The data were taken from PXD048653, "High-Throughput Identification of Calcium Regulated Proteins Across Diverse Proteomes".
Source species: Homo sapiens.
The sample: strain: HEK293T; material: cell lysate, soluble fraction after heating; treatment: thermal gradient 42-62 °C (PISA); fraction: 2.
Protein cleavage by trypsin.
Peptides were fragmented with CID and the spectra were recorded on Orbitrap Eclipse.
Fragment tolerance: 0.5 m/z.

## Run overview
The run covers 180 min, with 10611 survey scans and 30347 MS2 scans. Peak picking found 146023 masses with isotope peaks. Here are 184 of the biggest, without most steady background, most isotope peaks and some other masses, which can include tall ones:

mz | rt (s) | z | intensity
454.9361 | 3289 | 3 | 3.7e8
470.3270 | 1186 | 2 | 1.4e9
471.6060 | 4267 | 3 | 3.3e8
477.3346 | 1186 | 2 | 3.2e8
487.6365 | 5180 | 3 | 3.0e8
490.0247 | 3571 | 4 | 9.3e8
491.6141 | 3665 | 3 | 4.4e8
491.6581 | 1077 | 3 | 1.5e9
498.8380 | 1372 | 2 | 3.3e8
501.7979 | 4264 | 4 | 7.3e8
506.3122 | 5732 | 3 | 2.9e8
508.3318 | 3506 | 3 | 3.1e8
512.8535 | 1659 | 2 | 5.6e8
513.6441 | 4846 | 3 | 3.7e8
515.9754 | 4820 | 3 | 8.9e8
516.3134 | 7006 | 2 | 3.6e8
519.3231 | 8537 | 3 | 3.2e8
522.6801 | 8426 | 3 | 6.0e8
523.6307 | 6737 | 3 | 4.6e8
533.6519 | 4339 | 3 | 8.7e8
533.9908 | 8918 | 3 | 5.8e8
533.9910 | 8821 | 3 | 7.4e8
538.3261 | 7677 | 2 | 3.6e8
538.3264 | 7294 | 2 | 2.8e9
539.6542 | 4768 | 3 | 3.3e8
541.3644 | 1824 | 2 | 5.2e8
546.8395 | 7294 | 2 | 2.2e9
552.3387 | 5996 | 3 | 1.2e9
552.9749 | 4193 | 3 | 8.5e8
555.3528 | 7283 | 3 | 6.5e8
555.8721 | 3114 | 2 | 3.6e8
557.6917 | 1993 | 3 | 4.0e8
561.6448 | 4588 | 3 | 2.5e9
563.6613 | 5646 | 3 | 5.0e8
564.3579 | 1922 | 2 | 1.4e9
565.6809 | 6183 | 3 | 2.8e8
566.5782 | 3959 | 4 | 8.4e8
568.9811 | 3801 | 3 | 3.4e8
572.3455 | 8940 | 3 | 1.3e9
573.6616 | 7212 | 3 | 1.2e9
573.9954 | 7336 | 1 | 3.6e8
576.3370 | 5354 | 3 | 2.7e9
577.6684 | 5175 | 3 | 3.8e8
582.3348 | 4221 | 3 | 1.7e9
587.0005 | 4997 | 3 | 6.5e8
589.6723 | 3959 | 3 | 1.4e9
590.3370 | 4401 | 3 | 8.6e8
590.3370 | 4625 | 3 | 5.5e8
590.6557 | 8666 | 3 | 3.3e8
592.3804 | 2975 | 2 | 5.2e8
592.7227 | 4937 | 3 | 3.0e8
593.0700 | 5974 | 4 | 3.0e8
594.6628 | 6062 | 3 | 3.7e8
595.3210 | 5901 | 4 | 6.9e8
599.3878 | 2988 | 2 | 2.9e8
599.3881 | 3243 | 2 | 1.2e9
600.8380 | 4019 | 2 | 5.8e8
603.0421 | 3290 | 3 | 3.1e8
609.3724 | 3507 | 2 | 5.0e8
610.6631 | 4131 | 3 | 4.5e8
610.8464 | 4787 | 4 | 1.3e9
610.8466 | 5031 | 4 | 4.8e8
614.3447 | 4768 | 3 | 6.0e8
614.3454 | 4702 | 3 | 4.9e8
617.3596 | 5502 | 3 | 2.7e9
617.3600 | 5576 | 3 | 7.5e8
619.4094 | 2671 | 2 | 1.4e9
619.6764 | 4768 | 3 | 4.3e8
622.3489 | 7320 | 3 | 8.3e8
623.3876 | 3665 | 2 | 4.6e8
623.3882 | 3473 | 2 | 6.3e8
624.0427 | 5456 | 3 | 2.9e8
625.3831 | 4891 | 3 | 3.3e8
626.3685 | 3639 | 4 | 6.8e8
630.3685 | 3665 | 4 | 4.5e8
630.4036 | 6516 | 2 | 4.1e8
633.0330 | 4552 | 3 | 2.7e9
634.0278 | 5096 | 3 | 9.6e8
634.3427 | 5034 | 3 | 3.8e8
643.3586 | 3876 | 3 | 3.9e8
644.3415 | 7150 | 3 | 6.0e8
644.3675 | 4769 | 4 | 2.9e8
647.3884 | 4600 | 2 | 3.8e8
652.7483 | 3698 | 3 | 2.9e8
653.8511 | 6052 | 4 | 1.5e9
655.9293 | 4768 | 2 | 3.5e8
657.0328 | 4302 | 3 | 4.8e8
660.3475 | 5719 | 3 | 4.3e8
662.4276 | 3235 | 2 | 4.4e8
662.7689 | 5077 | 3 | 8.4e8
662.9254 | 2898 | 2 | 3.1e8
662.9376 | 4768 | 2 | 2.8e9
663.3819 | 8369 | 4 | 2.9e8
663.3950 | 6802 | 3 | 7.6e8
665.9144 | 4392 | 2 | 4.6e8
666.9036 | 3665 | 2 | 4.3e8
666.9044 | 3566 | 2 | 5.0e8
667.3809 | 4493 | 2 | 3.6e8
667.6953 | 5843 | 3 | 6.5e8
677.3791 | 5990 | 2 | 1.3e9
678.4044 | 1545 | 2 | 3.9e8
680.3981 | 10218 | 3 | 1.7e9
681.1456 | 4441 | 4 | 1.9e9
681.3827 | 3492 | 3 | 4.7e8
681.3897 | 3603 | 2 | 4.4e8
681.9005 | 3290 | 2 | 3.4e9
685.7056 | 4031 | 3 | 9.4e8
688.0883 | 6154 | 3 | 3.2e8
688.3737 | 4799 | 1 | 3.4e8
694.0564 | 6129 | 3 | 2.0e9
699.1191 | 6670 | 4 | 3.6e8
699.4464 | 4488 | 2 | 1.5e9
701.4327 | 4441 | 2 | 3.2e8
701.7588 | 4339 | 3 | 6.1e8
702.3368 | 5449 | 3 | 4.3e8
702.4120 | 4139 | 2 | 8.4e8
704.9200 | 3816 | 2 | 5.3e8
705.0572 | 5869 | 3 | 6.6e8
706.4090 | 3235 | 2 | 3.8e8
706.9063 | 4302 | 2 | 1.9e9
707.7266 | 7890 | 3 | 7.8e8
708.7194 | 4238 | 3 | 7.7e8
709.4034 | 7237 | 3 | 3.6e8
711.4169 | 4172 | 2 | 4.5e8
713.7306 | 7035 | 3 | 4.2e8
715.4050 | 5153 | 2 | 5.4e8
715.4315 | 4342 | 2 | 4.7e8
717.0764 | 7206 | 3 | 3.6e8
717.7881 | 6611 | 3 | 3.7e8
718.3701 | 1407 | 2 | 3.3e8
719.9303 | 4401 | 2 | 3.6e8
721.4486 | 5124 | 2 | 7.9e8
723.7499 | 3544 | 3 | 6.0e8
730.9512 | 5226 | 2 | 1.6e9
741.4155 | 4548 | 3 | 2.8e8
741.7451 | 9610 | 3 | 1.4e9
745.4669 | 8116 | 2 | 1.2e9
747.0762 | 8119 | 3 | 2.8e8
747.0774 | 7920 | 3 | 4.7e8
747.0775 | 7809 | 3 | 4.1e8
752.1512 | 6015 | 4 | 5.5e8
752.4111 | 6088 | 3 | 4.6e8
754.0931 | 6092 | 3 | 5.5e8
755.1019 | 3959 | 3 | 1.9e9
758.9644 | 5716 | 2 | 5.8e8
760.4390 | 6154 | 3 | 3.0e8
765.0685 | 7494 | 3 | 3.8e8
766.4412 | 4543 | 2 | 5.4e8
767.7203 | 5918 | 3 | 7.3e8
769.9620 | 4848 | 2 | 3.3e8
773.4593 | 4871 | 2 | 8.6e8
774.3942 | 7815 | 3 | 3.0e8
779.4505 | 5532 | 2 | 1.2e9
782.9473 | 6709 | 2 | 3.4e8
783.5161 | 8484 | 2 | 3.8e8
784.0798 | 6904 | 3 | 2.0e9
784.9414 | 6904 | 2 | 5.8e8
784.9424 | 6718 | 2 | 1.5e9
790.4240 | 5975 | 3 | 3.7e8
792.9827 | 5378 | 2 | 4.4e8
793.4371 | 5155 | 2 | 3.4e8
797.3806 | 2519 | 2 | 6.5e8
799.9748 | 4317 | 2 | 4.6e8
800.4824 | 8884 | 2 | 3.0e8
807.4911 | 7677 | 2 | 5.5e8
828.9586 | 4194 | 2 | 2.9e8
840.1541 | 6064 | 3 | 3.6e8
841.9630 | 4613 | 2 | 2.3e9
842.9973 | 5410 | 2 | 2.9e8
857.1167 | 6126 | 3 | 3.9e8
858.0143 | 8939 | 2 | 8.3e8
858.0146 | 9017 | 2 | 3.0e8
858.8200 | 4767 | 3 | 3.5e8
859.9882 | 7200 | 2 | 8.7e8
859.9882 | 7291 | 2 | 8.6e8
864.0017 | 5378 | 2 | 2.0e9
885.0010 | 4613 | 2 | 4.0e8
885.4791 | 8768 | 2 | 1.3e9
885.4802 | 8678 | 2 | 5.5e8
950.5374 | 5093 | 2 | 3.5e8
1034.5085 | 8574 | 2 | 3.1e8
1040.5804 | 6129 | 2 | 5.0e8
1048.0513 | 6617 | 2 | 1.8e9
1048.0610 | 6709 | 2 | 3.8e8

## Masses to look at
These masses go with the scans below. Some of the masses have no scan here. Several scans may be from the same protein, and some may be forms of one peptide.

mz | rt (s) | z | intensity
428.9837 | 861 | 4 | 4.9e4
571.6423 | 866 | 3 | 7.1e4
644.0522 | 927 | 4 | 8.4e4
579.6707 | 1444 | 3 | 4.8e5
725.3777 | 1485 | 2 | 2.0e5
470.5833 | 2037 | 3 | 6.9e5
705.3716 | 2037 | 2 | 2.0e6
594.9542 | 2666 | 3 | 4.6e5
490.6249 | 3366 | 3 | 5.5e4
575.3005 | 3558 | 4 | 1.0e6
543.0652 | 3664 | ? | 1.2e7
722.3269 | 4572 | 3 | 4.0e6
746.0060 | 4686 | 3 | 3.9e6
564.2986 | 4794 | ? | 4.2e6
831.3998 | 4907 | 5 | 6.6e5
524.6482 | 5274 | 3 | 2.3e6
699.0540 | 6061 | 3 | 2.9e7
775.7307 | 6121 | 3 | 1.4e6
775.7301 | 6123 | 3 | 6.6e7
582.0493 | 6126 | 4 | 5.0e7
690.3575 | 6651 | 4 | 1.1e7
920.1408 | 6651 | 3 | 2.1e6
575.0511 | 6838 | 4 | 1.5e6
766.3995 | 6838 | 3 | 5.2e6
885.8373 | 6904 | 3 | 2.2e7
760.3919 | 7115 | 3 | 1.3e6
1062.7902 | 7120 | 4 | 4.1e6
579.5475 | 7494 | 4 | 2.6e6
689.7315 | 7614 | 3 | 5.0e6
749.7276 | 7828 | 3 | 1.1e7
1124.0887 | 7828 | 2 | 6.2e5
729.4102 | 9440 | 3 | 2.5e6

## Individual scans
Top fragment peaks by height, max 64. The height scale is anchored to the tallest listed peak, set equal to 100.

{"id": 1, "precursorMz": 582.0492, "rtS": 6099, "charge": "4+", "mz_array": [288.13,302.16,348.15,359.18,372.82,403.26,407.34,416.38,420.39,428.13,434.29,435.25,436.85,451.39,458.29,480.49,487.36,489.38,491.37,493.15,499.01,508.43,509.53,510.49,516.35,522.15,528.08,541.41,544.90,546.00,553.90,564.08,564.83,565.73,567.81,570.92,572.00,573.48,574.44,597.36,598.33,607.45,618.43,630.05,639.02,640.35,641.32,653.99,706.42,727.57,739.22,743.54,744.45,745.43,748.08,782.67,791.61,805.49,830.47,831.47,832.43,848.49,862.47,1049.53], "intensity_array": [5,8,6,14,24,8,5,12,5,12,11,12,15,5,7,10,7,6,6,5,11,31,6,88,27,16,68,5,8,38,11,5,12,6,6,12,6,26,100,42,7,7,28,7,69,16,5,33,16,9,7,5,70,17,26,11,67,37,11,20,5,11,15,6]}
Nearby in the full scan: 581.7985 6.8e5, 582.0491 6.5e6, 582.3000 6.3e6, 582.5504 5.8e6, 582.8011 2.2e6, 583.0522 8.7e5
Fragment annotation: {"y1 +K[TMTpro]": 451.39, "y2 +G": 508.43, "y3 +V": 607.45, "y5^2 +QH": 436.85, "y6^2 +F": 510.49, "y7^2 +A": 546.00, "y8^2 +G": 574.44, "y9^2 +E": 639.02, "y10^2 +W[Dioxidation]": 748.08, "y10^3": 499.01, "y11^3 +S": 528.08, "b1 +[TMTpro]-E": 434.29, "b2 +Y": 597.36, "b4 +FS": 831.47, "b4^2": 416.38, "b5 +W[Dioxidation]": 1049.53, "b7^2 +EG": 618.43, "b8^2 +A": 653.99, "b9^2 +F": 727.57, "y2-17": 491.37, "y4^2 or b3^2": 372.82, "b3 or y4": 744.45, "y11-18^2 or b10-18^2": 782.67, "y11^2 or b10^2": 791.61, "y2+i": 509.53, "b2+i": 598.33, "b4+i": 832.43}
Assignment: [TMTpro]-EYFSW[Dioxidation]EGAFQHVGK[TMTpro]
P(correct): 0.90
Other contenders: none
From: Elongation factor 1-gamma (EEF1G, P26641)

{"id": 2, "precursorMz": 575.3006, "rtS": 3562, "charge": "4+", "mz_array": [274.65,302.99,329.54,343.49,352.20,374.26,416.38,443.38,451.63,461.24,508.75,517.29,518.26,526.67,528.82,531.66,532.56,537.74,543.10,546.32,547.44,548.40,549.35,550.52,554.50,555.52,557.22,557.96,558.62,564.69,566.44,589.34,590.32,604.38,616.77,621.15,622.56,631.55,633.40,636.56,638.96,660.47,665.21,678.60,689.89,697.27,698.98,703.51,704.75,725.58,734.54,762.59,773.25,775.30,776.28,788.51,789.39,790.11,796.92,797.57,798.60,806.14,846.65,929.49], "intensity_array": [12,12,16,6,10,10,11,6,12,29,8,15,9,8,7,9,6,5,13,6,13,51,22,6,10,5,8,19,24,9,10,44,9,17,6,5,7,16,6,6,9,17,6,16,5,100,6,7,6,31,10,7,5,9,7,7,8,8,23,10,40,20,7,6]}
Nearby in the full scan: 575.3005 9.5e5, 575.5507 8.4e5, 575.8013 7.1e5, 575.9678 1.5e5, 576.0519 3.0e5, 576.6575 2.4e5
Fragment annotation: {"y3 +AQR": 374.26, "y4 +S": 461.24, "y5 +Q": 589.34, "y7 +SV": 775.30, "y11^2": 633.40, "y12^2 +M": 698.98, "y13^2 +A": 734.54, "y14^2 +Q": 798.60, "b2 +K[TMTpro]N": 547.44, "b3 +G": 604.38, "b4 +V": 703.51, "b4^2": 352.20, "b5^2 +Q": 416.38, "b7^2 +AM": 517.29, "b9^2 +VE": 631.55, "b11^2 +FD": 762.59, "b12^2 +S": 806.14, "y13-18^2": 725.58, "b12-18^2": 796.92, "b3^2 or y2": 302.99, "y5+i": 590.32}
Assignment: K[TMTpro]NGVQAMVEFDSVQSAQR
P(correct): 0.99
Other contenders: none
From: Heterogeneous nuclear ribonucleoprotein L (HNRNPL, P14866)

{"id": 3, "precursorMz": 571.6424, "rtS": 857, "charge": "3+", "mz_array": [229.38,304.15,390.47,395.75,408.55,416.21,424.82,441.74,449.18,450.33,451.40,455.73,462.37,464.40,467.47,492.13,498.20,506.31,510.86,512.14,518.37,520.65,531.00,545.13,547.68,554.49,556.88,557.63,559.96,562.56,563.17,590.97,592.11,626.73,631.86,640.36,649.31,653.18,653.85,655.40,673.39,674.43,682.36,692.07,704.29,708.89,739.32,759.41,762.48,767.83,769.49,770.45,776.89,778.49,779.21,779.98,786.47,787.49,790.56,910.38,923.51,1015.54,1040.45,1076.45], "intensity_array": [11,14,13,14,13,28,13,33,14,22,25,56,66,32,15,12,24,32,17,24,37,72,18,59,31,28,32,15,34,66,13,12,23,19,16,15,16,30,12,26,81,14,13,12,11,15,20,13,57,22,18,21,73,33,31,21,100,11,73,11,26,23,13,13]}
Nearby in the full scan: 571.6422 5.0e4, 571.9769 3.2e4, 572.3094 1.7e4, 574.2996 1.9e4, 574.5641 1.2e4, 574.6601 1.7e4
Fragment annotation: {"y3 +LQR": 416.21, "y4 +E": 545.13, "y5 +Q": 673.39, "y6 +I": 786.47, "y7 +H": 923.51, "y7^2": 462.37, "y8^2 +H": 531.00, "b3 +[TMTpro]-AYN": 653.18, "b4 +H": 790.56, "b4^2": 395.75, "b5^2 +H": 464.40, "b6 +I": 1040.45, "b6^2": 520.65, "b7^3 +Q": 390.47, "b8^2 +E": 649.31, "b8-18^2": 640.36, "y5+i": 674.43, "y6+i": 787.49}
Assignment: [TMTpro]-AYNHHIQELQR
P(correct): 0.99
Other contenders: none
From: Vacuolar protein sorting-associated protein 18 homolog (VPS18, Q9P253)

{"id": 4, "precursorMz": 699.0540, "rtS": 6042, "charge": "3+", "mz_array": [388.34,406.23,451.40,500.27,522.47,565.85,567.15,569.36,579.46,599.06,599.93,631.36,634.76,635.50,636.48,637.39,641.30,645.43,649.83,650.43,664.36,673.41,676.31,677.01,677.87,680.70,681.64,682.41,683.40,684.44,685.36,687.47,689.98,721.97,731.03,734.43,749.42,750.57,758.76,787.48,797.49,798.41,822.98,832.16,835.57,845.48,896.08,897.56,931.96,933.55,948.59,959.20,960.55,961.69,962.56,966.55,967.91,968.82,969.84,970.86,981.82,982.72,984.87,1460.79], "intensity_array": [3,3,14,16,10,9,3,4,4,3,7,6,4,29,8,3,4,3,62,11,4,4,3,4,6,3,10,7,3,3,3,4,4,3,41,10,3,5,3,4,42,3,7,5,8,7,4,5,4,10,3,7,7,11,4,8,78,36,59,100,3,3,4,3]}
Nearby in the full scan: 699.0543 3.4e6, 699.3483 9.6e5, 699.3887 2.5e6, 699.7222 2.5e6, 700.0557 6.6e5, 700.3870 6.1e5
Fragment annotation: {"y1 +K[TMTpro]": 451.40, "y2 +A": 522.47, "y3 +L": 635.50, "y4 +D": 750.57, "y5 +F": 897.56, "y8^2 +MNR": 649.83, "y11^2 +YLD": 845.48, "b1 +[TMTpro]-T": 406.23, "b2 +Y": 569.36, "b4 +LD": 797.49, "b7^2 +MNR": 599.93, "b8^2 +F": 673.41, "b9 +D": 1460.79, "b9^2": 731.03, "b10^2 +L": 787.48, "b11^2 +A": 822.98, "y3+i": 636.48, "b4+i": 798.41}
Assignment: [TMTpro]-TYLDMNRFDLAK[TMTpro]
P(correct): 0.99
Other contenders: none
From: Vacuolar protein sorting-associated protein 18 homolog (VPS18, Q9P253)

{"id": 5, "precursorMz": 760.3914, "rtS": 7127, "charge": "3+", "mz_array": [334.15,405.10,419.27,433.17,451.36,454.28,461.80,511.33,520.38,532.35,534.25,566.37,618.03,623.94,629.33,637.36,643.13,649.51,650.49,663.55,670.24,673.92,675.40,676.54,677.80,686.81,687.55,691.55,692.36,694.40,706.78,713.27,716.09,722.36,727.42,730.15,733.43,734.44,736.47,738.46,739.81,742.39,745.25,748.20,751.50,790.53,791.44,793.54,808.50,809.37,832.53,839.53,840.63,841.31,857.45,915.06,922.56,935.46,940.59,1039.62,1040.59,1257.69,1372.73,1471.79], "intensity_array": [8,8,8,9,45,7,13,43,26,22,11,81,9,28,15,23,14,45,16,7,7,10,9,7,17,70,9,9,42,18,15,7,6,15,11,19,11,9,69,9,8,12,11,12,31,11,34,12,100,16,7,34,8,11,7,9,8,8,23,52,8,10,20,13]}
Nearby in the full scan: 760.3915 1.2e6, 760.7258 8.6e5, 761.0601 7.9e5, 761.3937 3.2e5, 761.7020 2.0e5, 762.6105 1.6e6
Fragment annotation: {"y1 +K[TMTpro]": 451.36, "y2 +D": 566.37, "y3 +Q": 694.40, "y4 +G": 751.50, "y5 +G": 808.50, "y6^2 +V": 454.28, "y9^2 +VW[Dioxidation]D": 670.24, "b1 +[TMTpro]-N": 419.27, "b2 +I": 532.35, "b3 +C[Carbamidomethyl]": 692.36, "b4 +F": 839.53, "b5 +T": 940.59, "b6 +V": 1039.62, "b6^2": 520.38, "b7 +W[Dioxidation]": 1257.69, "b7^2": 629.33, "b8 +D": 1372.73, "b8^2": 686.81, "b9 +V": 1471.79, "b9^2": 736.47, "b11^2 +GG": 793.54, "b12^2 +Q": 857.45, "b13^2 +D": 915.06, "y4-18": 733.43, "y5-18": 790.53, "y5-17": 791.44, "b3-17": 675.40, "b9-18^2": 727.42, "y5+i": 809.37, "b4+i": 840.63, "b6+i": 1040.59}
Assignment: [TMTpro]-NIC[Carbamidomethyl]FTVW[Dioxidation]DVGGQDK[TMTpro]
P(correct): 0.90
Other contenders: none
From: ADP-ribosylation factor 5 (ARF5, P84085)

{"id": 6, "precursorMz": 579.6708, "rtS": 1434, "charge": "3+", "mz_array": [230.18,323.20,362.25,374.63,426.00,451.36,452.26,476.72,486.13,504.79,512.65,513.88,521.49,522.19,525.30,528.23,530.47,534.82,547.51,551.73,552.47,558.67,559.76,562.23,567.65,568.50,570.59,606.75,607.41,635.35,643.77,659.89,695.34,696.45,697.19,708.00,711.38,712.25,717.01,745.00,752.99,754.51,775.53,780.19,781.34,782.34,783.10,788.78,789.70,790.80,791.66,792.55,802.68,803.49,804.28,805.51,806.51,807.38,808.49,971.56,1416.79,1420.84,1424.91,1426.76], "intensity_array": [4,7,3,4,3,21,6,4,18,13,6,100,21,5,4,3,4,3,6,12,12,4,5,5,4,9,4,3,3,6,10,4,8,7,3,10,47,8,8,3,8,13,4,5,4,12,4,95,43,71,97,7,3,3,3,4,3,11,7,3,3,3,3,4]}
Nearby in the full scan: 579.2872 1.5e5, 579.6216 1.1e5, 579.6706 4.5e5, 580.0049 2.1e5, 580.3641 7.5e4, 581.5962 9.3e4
Fragment annotation: no assignments
Assignment: unassigned

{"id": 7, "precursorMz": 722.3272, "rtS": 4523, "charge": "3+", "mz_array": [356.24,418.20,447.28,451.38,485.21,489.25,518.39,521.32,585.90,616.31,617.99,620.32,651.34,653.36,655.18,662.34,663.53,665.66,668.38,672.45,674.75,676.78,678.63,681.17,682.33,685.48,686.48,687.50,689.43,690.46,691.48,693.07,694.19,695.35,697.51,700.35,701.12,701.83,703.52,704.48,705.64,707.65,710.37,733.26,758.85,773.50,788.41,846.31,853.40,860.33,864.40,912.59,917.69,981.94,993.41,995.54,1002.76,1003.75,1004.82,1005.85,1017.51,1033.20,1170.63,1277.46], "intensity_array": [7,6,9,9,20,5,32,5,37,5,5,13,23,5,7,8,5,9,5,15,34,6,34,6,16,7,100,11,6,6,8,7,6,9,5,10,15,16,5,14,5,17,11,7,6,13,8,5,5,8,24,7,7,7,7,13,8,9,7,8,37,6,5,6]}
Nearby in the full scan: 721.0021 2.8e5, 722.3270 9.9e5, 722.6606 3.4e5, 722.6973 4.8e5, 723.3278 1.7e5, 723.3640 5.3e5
Fragment annotation: {"y5": 620.32, "y7 +DE": 864.40, "y8 +M": 995.54, "b2 +[TMTpro]-AA": 447.28, "b3 +A": 518.39, "b5 +PA": 686.48, "b7 +PE": 912.59, "b8^2 +E": 521.32, "b9 +E": 1170.63, "b9^2": 585.90, "b10^2 +M": 651.34, "b12^2 +DE": 773.50, "b13^2 +C[Carbamidomethyl]": 853.40, "b15^2 +EQ": 981.94, "b16^2 +A": 1017.51, "y7-18": 846.31, "b5-18": 668.38, "b5+i": 687.50}
Assignment: [TMTpro]-AAAPAPEEEMDEC[Carbamidomethyl]EQAL
P(correct): 0.90
Other contenders: none
From: Elongation factor 1-gamma (EEF1G, P26641)

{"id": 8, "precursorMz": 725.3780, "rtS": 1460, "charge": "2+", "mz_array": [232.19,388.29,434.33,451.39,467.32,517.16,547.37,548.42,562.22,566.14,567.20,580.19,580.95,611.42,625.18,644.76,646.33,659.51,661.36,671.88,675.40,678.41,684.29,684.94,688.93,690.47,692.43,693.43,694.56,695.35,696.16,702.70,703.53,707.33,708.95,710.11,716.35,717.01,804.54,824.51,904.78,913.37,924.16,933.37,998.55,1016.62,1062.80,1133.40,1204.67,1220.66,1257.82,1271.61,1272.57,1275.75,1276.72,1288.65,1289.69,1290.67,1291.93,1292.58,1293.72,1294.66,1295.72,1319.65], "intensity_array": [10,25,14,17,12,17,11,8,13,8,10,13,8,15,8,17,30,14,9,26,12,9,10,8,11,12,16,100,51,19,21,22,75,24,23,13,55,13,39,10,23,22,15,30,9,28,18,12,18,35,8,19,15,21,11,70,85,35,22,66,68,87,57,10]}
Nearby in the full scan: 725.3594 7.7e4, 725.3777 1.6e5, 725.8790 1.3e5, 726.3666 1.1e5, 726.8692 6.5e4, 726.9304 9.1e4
Fragment annotation: {"y4": 388.29, "y5 +E": 517.16, "y6 +E": 646.33, "y9 +QLE": 1016.62, "b1 +[TMTpro]-E": 434.33, "b2 +Q": 562.22, "b3 +L": 675.40, "b4 +E": 804.54, "b5 +E": 933.37, "b8 +EAA": 1204.67, "b9 +A": 1275.75, "y9-18": 998.55, "b9-18": 1257.82, "precursor-18^2": 716.35, "b9+i": 1276.72}
Assignment: [TMTpro]-EQLEEEAAAR
P(correct): 0.99
Other contenders: none
From: Myosin-14 (MYH14, Q7Z406)

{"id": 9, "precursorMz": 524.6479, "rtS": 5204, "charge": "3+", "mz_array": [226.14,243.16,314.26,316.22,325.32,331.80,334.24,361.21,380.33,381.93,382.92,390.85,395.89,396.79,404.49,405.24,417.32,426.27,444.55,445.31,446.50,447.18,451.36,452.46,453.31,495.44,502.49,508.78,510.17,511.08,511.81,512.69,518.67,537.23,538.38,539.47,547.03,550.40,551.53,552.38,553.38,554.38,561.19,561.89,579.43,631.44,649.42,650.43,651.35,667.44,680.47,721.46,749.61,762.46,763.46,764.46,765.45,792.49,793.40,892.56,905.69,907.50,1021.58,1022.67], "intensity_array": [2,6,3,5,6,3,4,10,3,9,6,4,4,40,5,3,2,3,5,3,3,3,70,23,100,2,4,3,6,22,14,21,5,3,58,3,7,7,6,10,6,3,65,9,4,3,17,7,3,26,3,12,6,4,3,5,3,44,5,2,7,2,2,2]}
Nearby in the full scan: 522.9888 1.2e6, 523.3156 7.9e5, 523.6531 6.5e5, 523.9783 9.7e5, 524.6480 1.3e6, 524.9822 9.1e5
Fragment annotation: {"y1 +K[TMTpro]": 451.36, "y2 +S": 538.38, "y3 +E": 667.44, "y4^2 +L": 390.85, "y5^2 +A": 426.27, "b4": 721.46, "b4^2": 361.21, "b5 +A": 792.49, "b5^2": 396.79, "b6^2 +L": 453.31, "b8^2 +ES": 561.19, "y3-18": 649.42, "y4-18^2": 381.93, "b8-18^2": 552.38, "y1+i": 452.46, "y2+i": 539.47, "b5+i": 793.40}
Assignment: [TMTpro]-MTIAALESK[TMTpro]
P(correct): 0.99
Other contenders: none
From: Myosin-14 (MYH14, Q7Z406)

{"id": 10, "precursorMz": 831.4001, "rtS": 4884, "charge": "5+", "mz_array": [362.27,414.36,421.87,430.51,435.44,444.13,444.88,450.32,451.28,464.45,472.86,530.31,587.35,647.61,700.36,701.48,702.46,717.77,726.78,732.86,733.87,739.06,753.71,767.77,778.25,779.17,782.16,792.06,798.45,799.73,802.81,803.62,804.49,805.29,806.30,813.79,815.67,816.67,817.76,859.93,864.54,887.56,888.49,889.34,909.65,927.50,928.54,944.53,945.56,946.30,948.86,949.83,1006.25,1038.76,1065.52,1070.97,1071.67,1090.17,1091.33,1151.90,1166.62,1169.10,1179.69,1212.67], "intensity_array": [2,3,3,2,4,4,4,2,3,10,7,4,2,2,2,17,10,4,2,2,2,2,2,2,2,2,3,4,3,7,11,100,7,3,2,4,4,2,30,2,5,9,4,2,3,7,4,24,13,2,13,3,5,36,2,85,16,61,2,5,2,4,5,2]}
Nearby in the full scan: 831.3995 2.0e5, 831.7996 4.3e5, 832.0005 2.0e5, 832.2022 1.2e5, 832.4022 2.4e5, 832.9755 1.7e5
Fragment annotation: {"y22^3": 948.86, "y26^3": 1070.97, "b3 +[TMTpro]-GPA": 530.31, "b4 +G": 587.35, "b5 +N": 701.48, "b6 +W": 887.56, "b7 +G": 944.53, "y3-18": 414.36, "b7-17": 927.50, "b5+i": 702.46, "b6+i": 888.49, "b7-17+i": 928.54, "b7+i": 945.56}
Assignment: [TMTpro]-GPAGNWGPPGDYPDRGGPPC[Carbamidomethyl]K[TMTpro]PPAPEDEDEAWR
P(correct): 0.80
Other contenders: another sequence or form, 0.20
From: Protein PRRC2A (PRRC2A, P48634), if the peptide is right

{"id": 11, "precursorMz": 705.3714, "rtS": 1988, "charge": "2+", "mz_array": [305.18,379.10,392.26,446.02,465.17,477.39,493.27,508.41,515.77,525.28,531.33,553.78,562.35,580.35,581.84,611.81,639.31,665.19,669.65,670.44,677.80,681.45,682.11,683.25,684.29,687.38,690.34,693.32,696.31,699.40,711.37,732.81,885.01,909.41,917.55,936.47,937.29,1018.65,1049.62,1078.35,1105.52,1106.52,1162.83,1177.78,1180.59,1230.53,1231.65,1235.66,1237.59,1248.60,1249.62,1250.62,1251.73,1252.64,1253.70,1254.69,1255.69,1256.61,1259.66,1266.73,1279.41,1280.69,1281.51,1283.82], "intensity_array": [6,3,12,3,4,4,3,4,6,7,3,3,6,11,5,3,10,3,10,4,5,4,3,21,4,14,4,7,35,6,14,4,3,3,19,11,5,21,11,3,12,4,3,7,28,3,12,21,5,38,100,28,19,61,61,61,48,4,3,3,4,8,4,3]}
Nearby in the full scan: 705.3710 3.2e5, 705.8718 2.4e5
Fragment annotation: {"y6": 699.40, "y8 +SM": 917.55, "y9 +T": 1018.65, "b1 +[TMTpro]-S": 392.26, "b2 +T": 493.27, "b3 +S": 580.35, "b4 +M": 711.37, "b6 +PQ": 936.47, "b7 +L": 1049.62, "b9 +GE": 1235.66, "y6-18": 681.45, "b3-18": 562.35, "b4-18": 693.32, "a4": 683.25, "precursor-18^2": 696.31, "b6+i": 937.29}
Assignment: [TMTpro]-STSMPQLGER
P(correct): 0.99
Other contenders: none
From: Phosphatidylcholine transfer protein (PCTP, Q9UKL6)

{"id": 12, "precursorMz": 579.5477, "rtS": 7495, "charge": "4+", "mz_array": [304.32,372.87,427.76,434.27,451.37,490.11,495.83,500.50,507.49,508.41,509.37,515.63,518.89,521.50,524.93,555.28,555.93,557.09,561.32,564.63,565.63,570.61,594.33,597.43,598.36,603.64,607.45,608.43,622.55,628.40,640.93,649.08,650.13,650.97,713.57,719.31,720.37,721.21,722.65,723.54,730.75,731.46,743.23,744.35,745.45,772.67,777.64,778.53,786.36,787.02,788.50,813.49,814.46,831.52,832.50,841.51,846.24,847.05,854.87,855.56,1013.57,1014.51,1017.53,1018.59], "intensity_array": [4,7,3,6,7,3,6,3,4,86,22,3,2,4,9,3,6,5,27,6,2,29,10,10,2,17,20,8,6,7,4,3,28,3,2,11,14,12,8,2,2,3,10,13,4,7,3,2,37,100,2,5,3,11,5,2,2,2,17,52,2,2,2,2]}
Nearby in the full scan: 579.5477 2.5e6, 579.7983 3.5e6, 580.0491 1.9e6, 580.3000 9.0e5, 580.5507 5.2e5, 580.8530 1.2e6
Fragment annotation: no assignments
Assignment: no reliable match

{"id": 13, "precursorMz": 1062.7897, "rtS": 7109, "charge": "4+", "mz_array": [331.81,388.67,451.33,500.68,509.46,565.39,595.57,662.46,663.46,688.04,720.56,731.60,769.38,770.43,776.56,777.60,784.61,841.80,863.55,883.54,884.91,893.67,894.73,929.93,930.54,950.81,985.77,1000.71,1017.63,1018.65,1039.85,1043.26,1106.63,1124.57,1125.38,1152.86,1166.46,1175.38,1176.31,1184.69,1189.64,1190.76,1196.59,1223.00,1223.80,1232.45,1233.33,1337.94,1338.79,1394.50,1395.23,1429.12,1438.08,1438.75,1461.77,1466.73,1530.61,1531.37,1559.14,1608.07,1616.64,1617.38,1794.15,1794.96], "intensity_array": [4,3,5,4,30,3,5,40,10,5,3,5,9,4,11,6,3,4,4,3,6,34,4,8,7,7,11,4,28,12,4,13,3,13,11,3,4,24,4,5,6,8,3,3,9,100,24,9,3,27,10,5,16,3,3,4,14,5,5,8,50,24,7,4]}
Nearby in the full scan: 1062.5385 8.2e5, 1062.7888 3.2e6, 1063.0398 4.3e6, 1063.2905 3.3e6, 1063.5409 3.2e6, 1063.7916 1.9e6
Fragment annotation: {"y1 +K[TMTpro]": 451.33, "y2 +N": 565.39, "y3 +P": 662.46, "y3^2": 331.81, "y4 +N": 776.56, "y5 +S": 863.55, "y7 +PG": 1017.63, "y7^2": 509.46, "y9 +GD": 1189.64, "y9^2": 595.57, "y11^2 +GQ": 688.04, "y12 +S": 1461.77, "y12^2": 731.60, "y15^2 +PNL": 893.67, "y16^2 +N": 950.81, "b7^2": 720.56, "b8^2 +Q": 784.61, "b11^2 +DTW": 985.77, "b12^2 +D": 1043.26, "b13^2 +Y": 1124.57, "b14^2 +T": 1175.38, "b15^2 +N": 1232.45, "b17^2 +PN": 1337.94, "b18^2 +L": 1394.50, "b19^2 +S": 1438.08, "b21^2 +GQ": 1530.61, "b22^2 +G": 1559.14, "b23^2 +D": 1616.64, "b27^2": 1794.15, "y3+i": 663.46, "y4+i": 777.60, "y7+i": 1018.65}
Assignment: [TMTpro]-LNVFK[TMTpro]NDQDTWDYTNPNLSGQGDPGSNPNK[TMTpro]
P(correct): 0.99
Other contenders: none
From: Heterogeneous nuclear ribonucleoprotein L (HNRNPL, P14866)

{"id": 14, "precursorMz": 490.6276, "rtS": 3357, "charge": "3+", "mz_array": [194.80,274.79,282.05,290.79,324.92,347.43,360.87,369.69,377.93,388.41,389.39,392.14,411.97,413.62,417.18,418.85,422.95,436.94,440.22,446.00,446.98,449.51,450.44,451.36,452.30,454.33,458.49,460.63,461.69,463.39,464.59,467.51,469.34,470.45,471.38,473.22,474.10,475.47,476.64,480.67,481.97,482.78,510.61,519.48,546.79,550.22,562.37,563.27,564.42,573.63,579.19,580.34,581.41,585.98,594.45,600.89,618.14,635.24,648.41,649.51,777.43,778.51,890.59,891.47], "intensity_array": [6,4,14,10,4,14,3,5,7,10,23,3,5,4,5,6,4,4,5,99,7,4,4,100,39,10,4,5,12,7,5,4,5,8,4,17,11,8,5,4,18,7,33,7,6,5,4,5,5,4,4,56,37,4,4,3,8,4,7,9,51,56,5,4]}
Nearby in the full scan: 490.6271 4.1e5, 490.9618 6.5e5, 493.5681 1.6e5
Fragment annotation: no assignments
Assignment: unknown

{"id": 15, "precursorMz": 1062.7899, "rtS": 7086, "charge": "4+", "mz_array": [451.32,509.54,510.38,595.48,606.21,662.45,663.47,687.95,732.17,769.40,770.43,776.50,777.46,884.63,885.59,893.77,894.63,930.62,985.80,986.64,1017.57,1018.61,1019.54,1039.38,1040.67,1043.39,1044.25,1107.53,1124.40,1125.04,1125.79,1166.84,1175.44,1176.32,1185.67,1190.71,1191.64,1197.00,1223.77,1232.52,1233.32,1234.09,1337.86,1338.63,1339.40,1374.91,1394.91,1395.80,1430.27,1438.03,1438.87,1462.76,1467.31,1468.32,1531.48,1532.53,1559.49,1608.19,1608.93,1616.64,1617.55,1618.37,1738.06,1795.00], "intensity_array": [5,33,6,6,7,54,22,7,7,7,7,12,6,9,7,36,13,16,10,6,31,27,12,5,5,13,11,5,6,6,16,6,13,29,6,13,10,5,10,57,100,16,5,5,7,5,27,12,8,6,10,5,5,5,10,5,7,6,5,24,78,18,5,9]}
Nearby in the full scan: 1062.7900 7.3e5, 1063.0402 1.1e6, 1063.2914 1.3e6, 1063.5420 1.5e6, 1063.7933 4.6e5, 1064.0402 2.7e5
The same precursor as scan 13 and at about the same time. The peaks in common include that scan's y1, y3, y4, y7, y7^2, y9^2, y11^2 and y15^2.
Fragment annotation: {"y1 +K[TMTpro]": 451.32, "y3 +PN": 662.45, "y4 +N": 776.50, "y7 +PGS": 1017.57, "y7^2": 509.54, "y9^2 +GD": 595.48, "y11 +GQ": 1374.91, "y11^2": 687.95, "y15^2": 893.77, "y20^2": 1233.32, "y24^2": 1462.76, "b5^2": 606.21, "b11^2": 985.80, "b12^2 +D": 1043.39, "b14^2 +YT": 1175.44, "b15^2 +N": 1232.52, "b17^2 +PN": 1337.86, "b19^2 +LS": 1438.03, "b23^2": 1616.64, "y15-18^2": 884.63, "y3+i": 663.47, "y4+i": 777.46}
Assignment: [TMTpro]-LNVFK[TMTpro]NDQDTWDYTNPNLSGQGDPGSNPNK[TMTpro]
P(correct): 0.99
Other contenders: none
From: Heterogeneous nuclear ribonucleoprotein L (HNRNPL, P14866)

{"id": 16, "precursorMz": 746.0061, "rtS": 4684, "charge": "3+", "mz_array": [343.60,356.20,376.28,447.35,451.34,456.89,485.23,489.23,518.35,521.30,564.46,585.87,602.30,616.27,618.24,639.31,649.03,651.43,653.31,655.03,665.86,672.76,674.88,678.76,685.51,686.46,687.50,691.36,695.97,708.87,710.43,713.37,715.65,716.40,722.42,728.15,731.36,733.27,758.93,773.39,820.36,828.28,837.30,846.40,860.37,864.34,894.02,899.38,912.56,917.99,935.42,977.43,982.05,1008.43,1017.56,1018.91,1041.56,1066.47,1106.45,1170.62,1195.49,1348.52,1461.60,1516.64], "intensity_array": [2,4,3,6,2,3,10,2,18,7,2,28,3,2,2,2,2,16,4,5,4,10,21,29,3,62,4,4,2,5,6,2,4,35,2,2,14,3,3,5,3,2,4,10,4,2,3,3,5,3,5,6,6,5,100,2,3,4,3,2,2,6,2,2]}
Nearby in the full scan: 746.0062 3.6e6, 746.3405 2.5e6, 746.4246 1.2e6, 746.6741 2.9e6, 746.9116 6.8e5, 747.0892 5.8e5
Compared with scan 7, this peptide measures about 71.04 Da heavier. Shared peaks include scan 7's b5, b7, b9, b9^2, b10^2, b12^2, b15^2 and b16^2. Moved by the same mass: scan 7's y5 to 691.36 (y6 here), y7 to 935.42 (y8 here), y8 to 1066.47 (y9 here).
Fragment annotation: {"y6": 691.36, "y7 +E": 820.36, "y8 +D": 935.42, "y9 +M": 1066.47, "y10 +E": 1195.49, "b1 +[TMTpro]-A": 376.28, "b2 +A": 447.35, "b3 +A": 518.35, "b5 +PA": 686.46, "b7 +PE": 912.56, "b8 +E": 1041.56, "b9 +E": 1170.62, "b9^2": 585.87, "b10^2 +M": 651.43, "b11^2 +D": 708.87, "b12^2 +E": 773.39, "b14^2 +C[Carbamidomethyl]E": 917.99, "b15^2 +Q": 982.05, "b16^2 +A": 1017.56, "b16-18^2": 1008.43, "b5+i": 687.50}
Assignment: [TMTpro]-AAAPAPEEEMDEC[Carbamidomethyl]EQALA
P(correct): 0.99
Other contenders: none
From: Elongation factor 1-gamma (EEF1G, P26641)

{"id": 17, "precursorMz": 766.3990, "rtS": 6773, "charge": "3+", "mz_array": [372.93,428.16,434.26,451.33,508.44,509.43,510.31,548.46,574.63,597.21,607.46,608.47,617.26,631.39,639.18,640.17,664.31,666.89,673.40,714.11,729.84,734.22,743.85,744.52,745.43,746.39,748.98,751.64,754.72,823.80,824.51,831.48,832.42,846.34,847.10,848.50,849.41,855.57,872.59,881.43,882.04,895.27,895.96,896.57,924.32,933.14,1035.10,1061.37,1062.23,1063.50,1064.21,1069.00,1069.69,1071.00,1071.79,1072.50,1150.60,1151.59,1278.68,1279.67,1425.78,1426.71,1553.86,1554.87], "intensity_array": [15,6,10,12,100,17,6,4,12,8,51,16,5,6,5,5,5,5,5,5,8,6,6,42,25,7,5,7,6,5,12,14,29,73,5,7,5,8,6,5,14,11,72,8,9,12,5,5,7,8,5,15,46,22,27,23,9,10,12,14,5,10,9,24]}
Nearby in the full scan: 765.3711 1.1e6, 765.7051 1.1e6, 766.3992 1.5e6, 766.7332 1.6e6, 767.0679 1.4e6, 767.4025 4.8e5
Against scan 1, this peptide measures about 27.99 Da lighter. Shared peaks include that scan's b1, b4, y1, y2, y3, y8^2 and y9^2. Moved by the same mass, divided by the ion's charge: scan 1's y10^2 to 734.22.
Fragment annotation: {"y1 +K[TMTpro]": 451.33, "y2 +G": 508.44, "y3 +V": 607.46, "y4 +H": 744.52, "y5 +Q": 872.59, "y8^2 +GAF": 574.63, "y9^2 +E": 639.18, "y10^2 +W[Trp->Kynurenin]": 734.22, "b1 +[TMTpro]-E": 434.26, "b4 +YFS": 831.48, "b6 +W[Trp->Kynurenin]E": 1150.60, "b8 +GA": 1278.68, "b9 +F": 1425.78, "b11^2 +QH": 846.34, "b12^2 +V": 895.27, "b13^2 +G": 924.32, "y5-17": 855.57, "y4^2 or b3^2": 372.93, "y11 or b10": 1553.86, "y2+i": 509.43, "y3+i": 608.47, "y4+i": 745.43}
Assignment: [TMTpro]-EYFSW[Trp->Kynurenin]EGAFQHVGK[TMTpro]
P(correct): 0.90
Other contenders: none
From: Elongation factor 1-gamma (EEF1G, P26641)

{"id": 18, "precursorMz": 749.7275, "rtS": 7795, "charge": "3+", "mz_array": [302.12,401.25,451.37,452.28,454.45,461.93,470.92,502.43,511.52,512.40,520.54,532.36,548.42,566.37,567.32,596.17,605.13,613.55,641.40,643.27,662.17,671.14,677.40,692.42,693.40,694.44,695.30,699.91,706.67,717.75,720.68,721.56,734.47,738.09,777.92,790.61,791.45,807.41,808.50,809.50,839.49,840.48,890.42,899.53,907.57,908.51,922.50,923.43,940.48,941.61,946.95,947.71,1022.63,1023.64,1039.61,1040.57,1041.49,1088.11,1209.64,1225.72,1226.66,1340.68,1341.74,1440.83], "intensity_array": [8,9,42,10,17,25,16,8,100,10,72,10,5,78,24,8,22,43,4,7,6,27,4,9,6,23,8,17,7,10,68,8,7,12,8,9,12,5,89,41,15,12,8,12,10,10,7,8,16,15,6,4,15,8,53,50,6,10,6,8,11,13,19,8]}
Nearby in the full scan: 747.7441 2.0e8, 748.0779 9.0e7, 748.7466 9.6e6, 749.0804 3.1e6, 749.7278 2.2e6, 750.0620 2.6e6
Against scan 5, the neutral mass is about 31.99 Da lighter. The peaks in common include that scan's b5, b6, b6^2, y1, y2, y3, y5 and y6^2. Moved by the same mass, divided by the ion's charge: scan 5's b7 to 1225.72, b7^2 to 613.55, b8 to 1340.68, b8^2 to 671.14, b9^2 to 720.68.
Fragment annotation: {"y1 +K[TMTpro]": 451.37, "y2 +D": 566.37, "y3 +Q": 694.44, "y5 +GG": 808.50, "y6 +V": 907.57, "y6^2": 454.45, "y7 +D": 1022.63, "y8^2 +W": 605.13, "b2 +[TMTpro]-NI": 532.36, "b3 +C[Carbamidomethyl]": 692.42, "b4 +F": 839.49, "b5 +T": 940.48, "b5^2": 470.92, "b6 +V": 1039.61, "b6^2": 520.54, "b7 +W": 1225.72, "b7^2": 613.55, "b8 +D": 1340.68, "b8^2": 671.14, "b9^2 +V": 720.68, "y2-18": 548.42, "y3-17": 677.40, "y4-17": 734.47, "y5-17": 791.45, "b5-18": 922.50, "b5-17": 923.43, "y1+i": 452.28, "y2+i": 567.32, "y3+i": 695.30, "y5+i": 809.50, "y7+i": 1023.64}
Assignment: [TMTpro]-NIC[Carbamidomethyl]FTVWDVGGQDK[TMTpro]
P(correct): 0.99
Other contenders: none
From: ADP-ribosylation factor 5 (ARF5, P84085)

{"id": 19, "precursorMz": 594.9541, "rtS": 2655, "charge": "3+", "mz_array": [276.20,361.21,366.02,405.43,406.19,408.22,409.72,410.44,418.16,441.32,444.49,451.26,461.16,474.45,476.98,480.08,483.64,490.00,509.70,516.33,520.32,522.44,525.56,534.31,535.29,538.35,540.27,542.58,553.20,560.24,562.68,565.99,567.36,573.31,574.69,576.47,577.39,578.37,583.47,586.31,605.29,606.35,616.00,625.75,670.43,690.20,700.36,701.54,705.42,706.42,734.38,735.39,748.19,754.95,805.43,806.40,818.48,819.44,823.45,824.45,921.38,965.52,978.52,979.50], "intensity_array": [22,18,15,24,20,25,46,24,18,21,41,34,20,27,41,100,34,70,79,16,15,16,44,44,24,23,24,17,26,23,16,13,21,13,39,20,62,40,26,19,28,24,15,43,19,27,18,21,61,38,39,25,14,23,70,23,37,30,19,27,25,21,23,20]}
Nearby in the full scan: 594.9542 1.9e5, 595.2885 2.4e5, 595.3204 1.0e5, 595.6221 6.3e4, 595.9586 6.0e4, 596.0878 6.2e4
Fragment annotation: {"y2 +TR": 276.20, "y4 +EE": 534.31, "y5 +A": 605.29, "y6 +E": 734.38, "y7 +A": 805.43, "y8 +C[Carbamidomethyl]": 965.52, "y8^2": 483.64, "b3 +[TMTpro]-AEA": 576.47, "b4 +E": 705.42, "b5 +L": 818.48, "b6 +C[Carbamidomethyl]": 978.52, "b6^2": 490.00, "b7^2 +A": 525.56, "b9^2 +EA": 625.75, "y4-18 or b7-18^2": 516.33, "y7+i": 806.40}
Assignment: [TMTpro]-AEAELC[Carbamidomethyl]AEAEETR
P(correct): 0.99
Other contenders: none
From: Myosin-14 (MYH14, Q7Z406)

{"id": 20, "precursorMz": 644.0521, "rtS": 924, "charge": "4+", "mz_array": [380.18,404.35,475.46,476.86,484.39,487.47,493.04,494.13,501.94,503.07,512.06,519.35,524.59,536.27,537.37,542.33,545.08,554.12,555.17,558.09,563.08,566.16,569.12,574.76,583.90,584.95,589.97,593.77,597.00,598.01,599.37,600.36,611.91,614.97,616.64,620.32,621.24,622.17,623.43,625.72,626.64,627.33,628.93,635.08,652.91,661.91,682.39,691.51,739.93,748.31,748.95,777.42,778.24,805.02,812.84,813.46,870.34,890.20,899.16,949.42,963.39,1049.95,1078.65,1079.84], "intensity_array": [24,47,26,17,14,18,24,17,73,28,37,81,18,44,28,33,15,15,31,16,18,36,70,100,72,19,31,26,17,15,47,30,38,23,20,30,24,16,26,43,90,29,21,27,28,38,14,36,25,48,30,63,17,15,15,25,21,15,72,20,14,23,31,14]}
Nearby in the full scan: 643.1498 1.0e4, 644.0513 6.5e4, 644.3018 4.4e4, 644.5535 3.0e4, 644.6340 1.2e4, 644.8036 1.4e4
Fragment annotation: {"y5^2": 512.06, "y8^2 +EDD": 691.51, "y9^2 +N": 748.31, "y10^2 +E": 812.84, "y10^3": 542.33, "y11^2 +D": 870.34, "y12^2 +G": 899.16, "y13^2 +E": 963.39, "b1 +[TMTpro]-V": 404.35, "b2 +D": 519.35, "b4 +EE": 777.42, "b6 +GD": 949.42, "b7 +E": 1078.65, "b8^2 +N": 597.00, "b13^2": 1049.95, "a3": 620.32, "b4+i": 778.24, "b7+i": 1079.84}
Assignment: [TMTpro]-VDEEGDENEDDK[TMTpro]DYHR
P(correct): 0.99
Other contenders: none
From: Polycomb group RING finger protein 5 (PCGF5, Q86SE9)

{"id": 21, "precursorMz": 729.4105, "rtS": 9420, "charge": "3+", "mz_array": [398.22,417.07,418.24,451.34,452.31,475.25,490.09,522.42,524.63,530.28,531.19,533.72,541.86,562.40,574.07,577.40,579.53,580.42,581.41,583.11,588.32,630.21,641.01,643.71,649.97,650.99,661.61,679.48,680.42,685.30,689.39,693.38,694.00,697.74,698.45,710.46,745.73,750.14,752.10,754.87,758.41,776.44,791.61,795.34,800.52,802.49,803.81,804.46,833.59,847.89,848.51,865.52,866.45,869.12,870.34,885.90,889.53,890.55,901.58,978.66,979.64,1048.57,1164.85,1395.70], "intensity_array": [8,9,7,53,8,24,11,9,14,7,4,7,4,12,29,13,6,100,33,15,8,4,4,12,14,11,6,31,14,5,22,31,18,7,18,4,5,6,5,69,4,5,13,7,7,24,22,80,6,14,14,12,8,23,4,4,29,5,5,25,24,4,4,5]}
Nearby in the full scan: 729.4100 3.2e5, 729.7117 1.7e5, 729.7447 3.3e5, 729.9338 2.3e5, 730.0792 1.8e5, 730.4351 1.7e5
Fragment annotation: {"y1 +K[TMTpro]": 451.34, "y2 +E": 580.42, "y3 +V": 679.48, "b4": 865.52, "b5 +L": 978.66, "b7 +SV": 1164.85, "b7^2": 583.11, "b10^2 +DDL": 754.87, "b11^2 +V": 803.81, "y2-18": 562.40, "y5-18": 889.53, "b4-17": 848.51, "b6-17": 1048.57, "b6-18^2": 524.63, "b7-18^2": 574.07, "y1+i": 452.31, "y2+i": 581.41, "y3+i": 680.42, "b4+i": 866.45}
Assignment: [TMTpro]-W[Dioxidation]QTLLSVDDLVEK[TMTpro]
P(correct): 0.85
Other contenders: another sequence or form, 0.15
From: N-acetylglucosamine-6-sulfatase (GNS, P15586)

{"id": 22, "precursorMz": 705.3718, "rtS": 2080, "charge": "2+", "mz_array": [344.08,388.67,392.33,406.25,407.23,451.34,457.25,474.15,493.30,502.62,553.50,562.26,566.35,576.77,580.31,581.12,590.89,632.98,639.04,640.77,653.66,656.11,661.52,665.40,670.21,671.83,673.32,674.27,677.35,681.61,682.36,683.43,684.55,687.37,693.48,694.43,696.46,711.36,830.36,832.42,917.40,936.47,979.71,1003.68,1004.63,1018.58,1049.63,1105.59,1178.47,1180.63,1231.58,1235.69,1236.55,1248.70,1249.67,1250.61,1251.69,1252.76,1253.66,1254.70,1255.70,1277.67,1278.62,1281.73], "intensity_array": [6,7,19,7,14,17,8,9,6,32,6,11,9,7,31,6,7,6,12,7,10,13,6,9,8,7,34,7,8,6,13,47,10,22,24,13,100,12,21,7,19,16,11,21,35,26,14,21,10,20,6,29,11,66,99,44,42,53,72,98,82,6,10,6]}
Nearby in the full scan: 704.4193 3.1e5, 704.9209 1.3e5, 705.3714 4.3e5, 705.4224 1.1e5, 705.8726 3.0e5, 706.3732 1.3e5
Same precursor as scan 11, but 2 min later. Recurring here: scan 11's b2, b3, b4, b6, b7, b9, y8 and y9.
Fragment annotation: {"y4": 474.15, "y7 +MPQ": 830.36, "y8 +S": 917.40, "y9 +T": 1018.58, "b1 +[TMTpro]-S": 392.33, "b2 +T": 493.30, "b3 +S": 580.31, "b4 +M": 711.36, "b6 +PQ": 936.47, "b7 +L": 1049.63, "b9 +GE": 1235.69, "y3-17": 344.08, "y4-17": 457.25, "y6-17": 682.36, "b3-18": 562.26, "b4-18": 693.48, "a4": 683.43, "precursor-18^2": 696.46, "b3+i": 581.12, "b4-18+i": 694.43, "b9+i": 1236.55}
Assignment: [TMTpro]-STSMPQLGER
P(correct): 0.99
Other contenders: none
From: Phosphatidylcholine transfer protein (PCTP, Q9UKL6)

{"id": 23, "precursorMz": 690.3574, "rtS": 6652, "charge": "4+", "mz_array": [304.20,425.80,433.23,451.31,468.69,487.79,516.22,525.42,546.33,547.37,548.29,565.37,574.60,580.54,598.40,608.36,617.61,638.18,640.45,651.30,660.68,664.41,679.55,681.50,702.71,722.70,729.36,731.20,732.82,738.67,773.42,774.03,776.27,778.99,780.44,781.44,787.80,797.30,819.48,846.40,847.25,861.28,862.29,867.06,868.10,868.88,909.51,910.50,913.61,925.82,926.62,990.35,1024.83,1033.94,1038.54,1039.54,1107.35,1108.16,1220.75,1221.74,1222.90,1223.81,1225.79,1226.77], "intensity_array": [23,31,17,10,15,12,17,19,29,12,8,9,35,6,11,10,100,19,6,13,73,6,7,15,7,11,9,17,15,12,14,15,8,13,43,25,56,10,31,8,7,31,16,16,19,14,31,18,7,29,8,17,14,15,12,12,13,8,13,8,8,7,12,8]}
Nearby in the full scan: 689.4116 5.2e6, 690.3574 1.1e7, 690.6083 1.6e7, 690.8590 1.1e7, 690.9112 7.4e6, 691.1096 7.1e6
Fragment annotation: {"y2 +ER": 304.20, "y3 +E": 433.23, "y4 +I": 546.33, "y6 +SF": 780.44, "y7 +E": 909.51, "y8 +E": 1038.54, "b7^2": 580.54, "b8^2 +D": 638.18, "b10^2 +EG": 731.20, "b11^2 +I": 787.80, "b12^2 +F": 861.28, "b12^3": 574.60, "b13^2 +E": 925.82, "b13^3": 617.61, "b14^2 +E": 990.35, "b14^3": 660.68, "b16^2 +SF": 1107.35, "b17^3 +I": 776.27, "b18^3 +E": 819.48, "y4+i": 547.37, "y6+i": 781.44, "y7+i": 910.50}
Assignment: [TMTpro]-RQLPFRGDEGIFEESFIEER
P(correct): 0.99
Other contenders: none
From: Sorting nexin-12 (SNX12, Q9UMY4)

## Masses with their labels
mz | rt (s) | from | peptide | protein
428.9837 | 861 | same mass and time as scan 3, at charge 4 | [TMTpro]-AYNHHIQELQR | VPS18
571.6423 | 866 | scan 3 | [TMTpro]-AYNHHIQELQR | VPS18
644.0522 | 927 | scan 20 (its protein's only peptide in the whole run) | [TMTpro]-VDEEGDENEDDK[TMTpro]DYHR | PCGF5 (rests on one peptide)
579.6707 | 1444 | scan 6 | unknown | -
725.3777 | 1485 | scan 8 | [TMTpro]-EQLEEEAAAR | MYH14
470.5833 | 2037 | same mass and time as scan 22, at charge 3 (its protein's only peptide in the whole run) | [TMTpro]-STSMPQLGER | PCTP (rests on one peptide)
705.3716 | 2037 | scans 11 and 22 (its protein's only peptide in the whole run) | [TMTpro]-STSMPQLGER | PCTP (rests on one peptide)
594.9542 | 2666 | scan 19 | [TMTpro]-AEAELC[Carbamidomethyl]AEAEETR | MYH14
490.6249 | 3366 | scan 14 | unknown | -
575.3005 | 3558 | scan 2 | K[TMTpro]NGVQAMVEFDSVQSAQR | HNRNPL
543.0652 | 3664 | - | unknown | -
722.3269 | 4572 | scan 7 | [TMTpro]-AAAPAPEEEMDEC[Carbamidomethyl]EQAL | EEF1G
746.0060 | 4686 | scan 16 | [TMTpro]-AAAPAPEEEMDEC[Carbamidomethyl]EQALA | EEF1G
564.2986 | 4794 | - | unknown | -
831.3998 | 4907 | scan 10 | [TMTpro]-GPAGNWGPPGDYPDRGGPPC[Carbamidomethyl]K[TMTpro]PPAPEDEDEAWR (uncertain) | PRRC2A, if the peptide is right
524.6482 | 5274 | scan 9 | [TMTpro]-MTIAALESK[TMTpro] | MYH14
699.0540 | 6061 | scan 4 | [TMTpro]-TYLDMNRFDLAK[TMTpro] | VPS18
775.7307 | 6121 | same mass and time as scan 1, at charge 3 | [TMTpro]-EYFSW[Dioxidation]EGAFQHVGK[TMTpro] | EEF1G
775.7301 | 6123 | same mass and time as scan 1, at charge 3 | [TMTpro]-EYFSW[Dioxidation]EGAFQHVGK[TMTpro] | EEF1G
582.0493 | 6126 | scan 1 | [TMTpro]-EYFSW[Dioxidation]EGAFQHVGK[TMTpro] | EEF1G
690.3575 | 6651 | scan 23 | [TMTpro]-RQLPFRGDEGIFEESFIEER | SNX12
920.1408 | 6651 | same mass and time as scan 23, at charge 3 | [TMTpro]-RQLPFRGDEGIFEESFIEER | SNX12
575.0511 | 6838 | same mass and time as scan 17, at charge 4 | [TMTpro]-EYFSW[Trp->Kynurenin]EGAFQHVGK[TMTpro] | EEF1G
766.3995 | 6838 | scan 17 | [TMTpro]-EYFSW[Trp->Kynurenin]EGAFQHVGK[TMTpro] | EEF1G
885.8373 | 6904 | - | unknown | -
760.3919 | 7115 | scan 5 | [TMTpro]-NIC[Carbamidomethyl]FTVW[Dioxidation]DVGGQDK[TMTpro] | ARF5
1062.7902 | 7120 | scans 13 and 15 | [TMTpro]-LNVFK[TMTpro]NDQDTWDYTNPNLSGQGDPGSNPNK[TMTpro] | HNRNPL
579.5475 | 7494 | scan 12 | unknown | -
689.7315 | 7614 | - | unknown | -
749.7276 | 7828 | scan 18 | [TMTpro]-NIC[Carbamidomethyl]FTVWDVGGQDK[TMTpro] | ARF5
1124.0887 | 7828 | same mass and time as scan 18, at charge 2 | [TMTpro]-NIC[Carbamidomethyl]FTVWDVGGQDK[TMTpro] | ARF5
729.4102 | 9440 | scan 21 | [TMTpro]-W[Dioxidation]QTLLSVDDLVEK[TMTpro] | GNS

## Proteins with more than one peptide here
- Scans 1, 7, 16 and 17: 3 peptides of Elongation factor 1-gamma (EEF1G, P26641). These scans cover residues 254-271 and 415-428 of its 437 residues.
- Scans 2, 13 and 15: 2 peptides of Heterogeneous nuclear ribonucleoprotein L (HNRNPL, P14866). These scans cover residues 229-246 and 273-302 of its 589 residues.
- Scans 3 and 4: 2 peptides of Vacuolar protein sorting-associated protein 18 homolog (VPS18, Q9P253). These scans cover residues 401-412 and 811-821 of its 973 residues.
- Scans 8, 9 and 19: 3 peptides of Myosin-14 (MYH14, Q7Z406). These scans cover residues 915-927, 1367-1376 and 1831-1839 of its 1995 residues.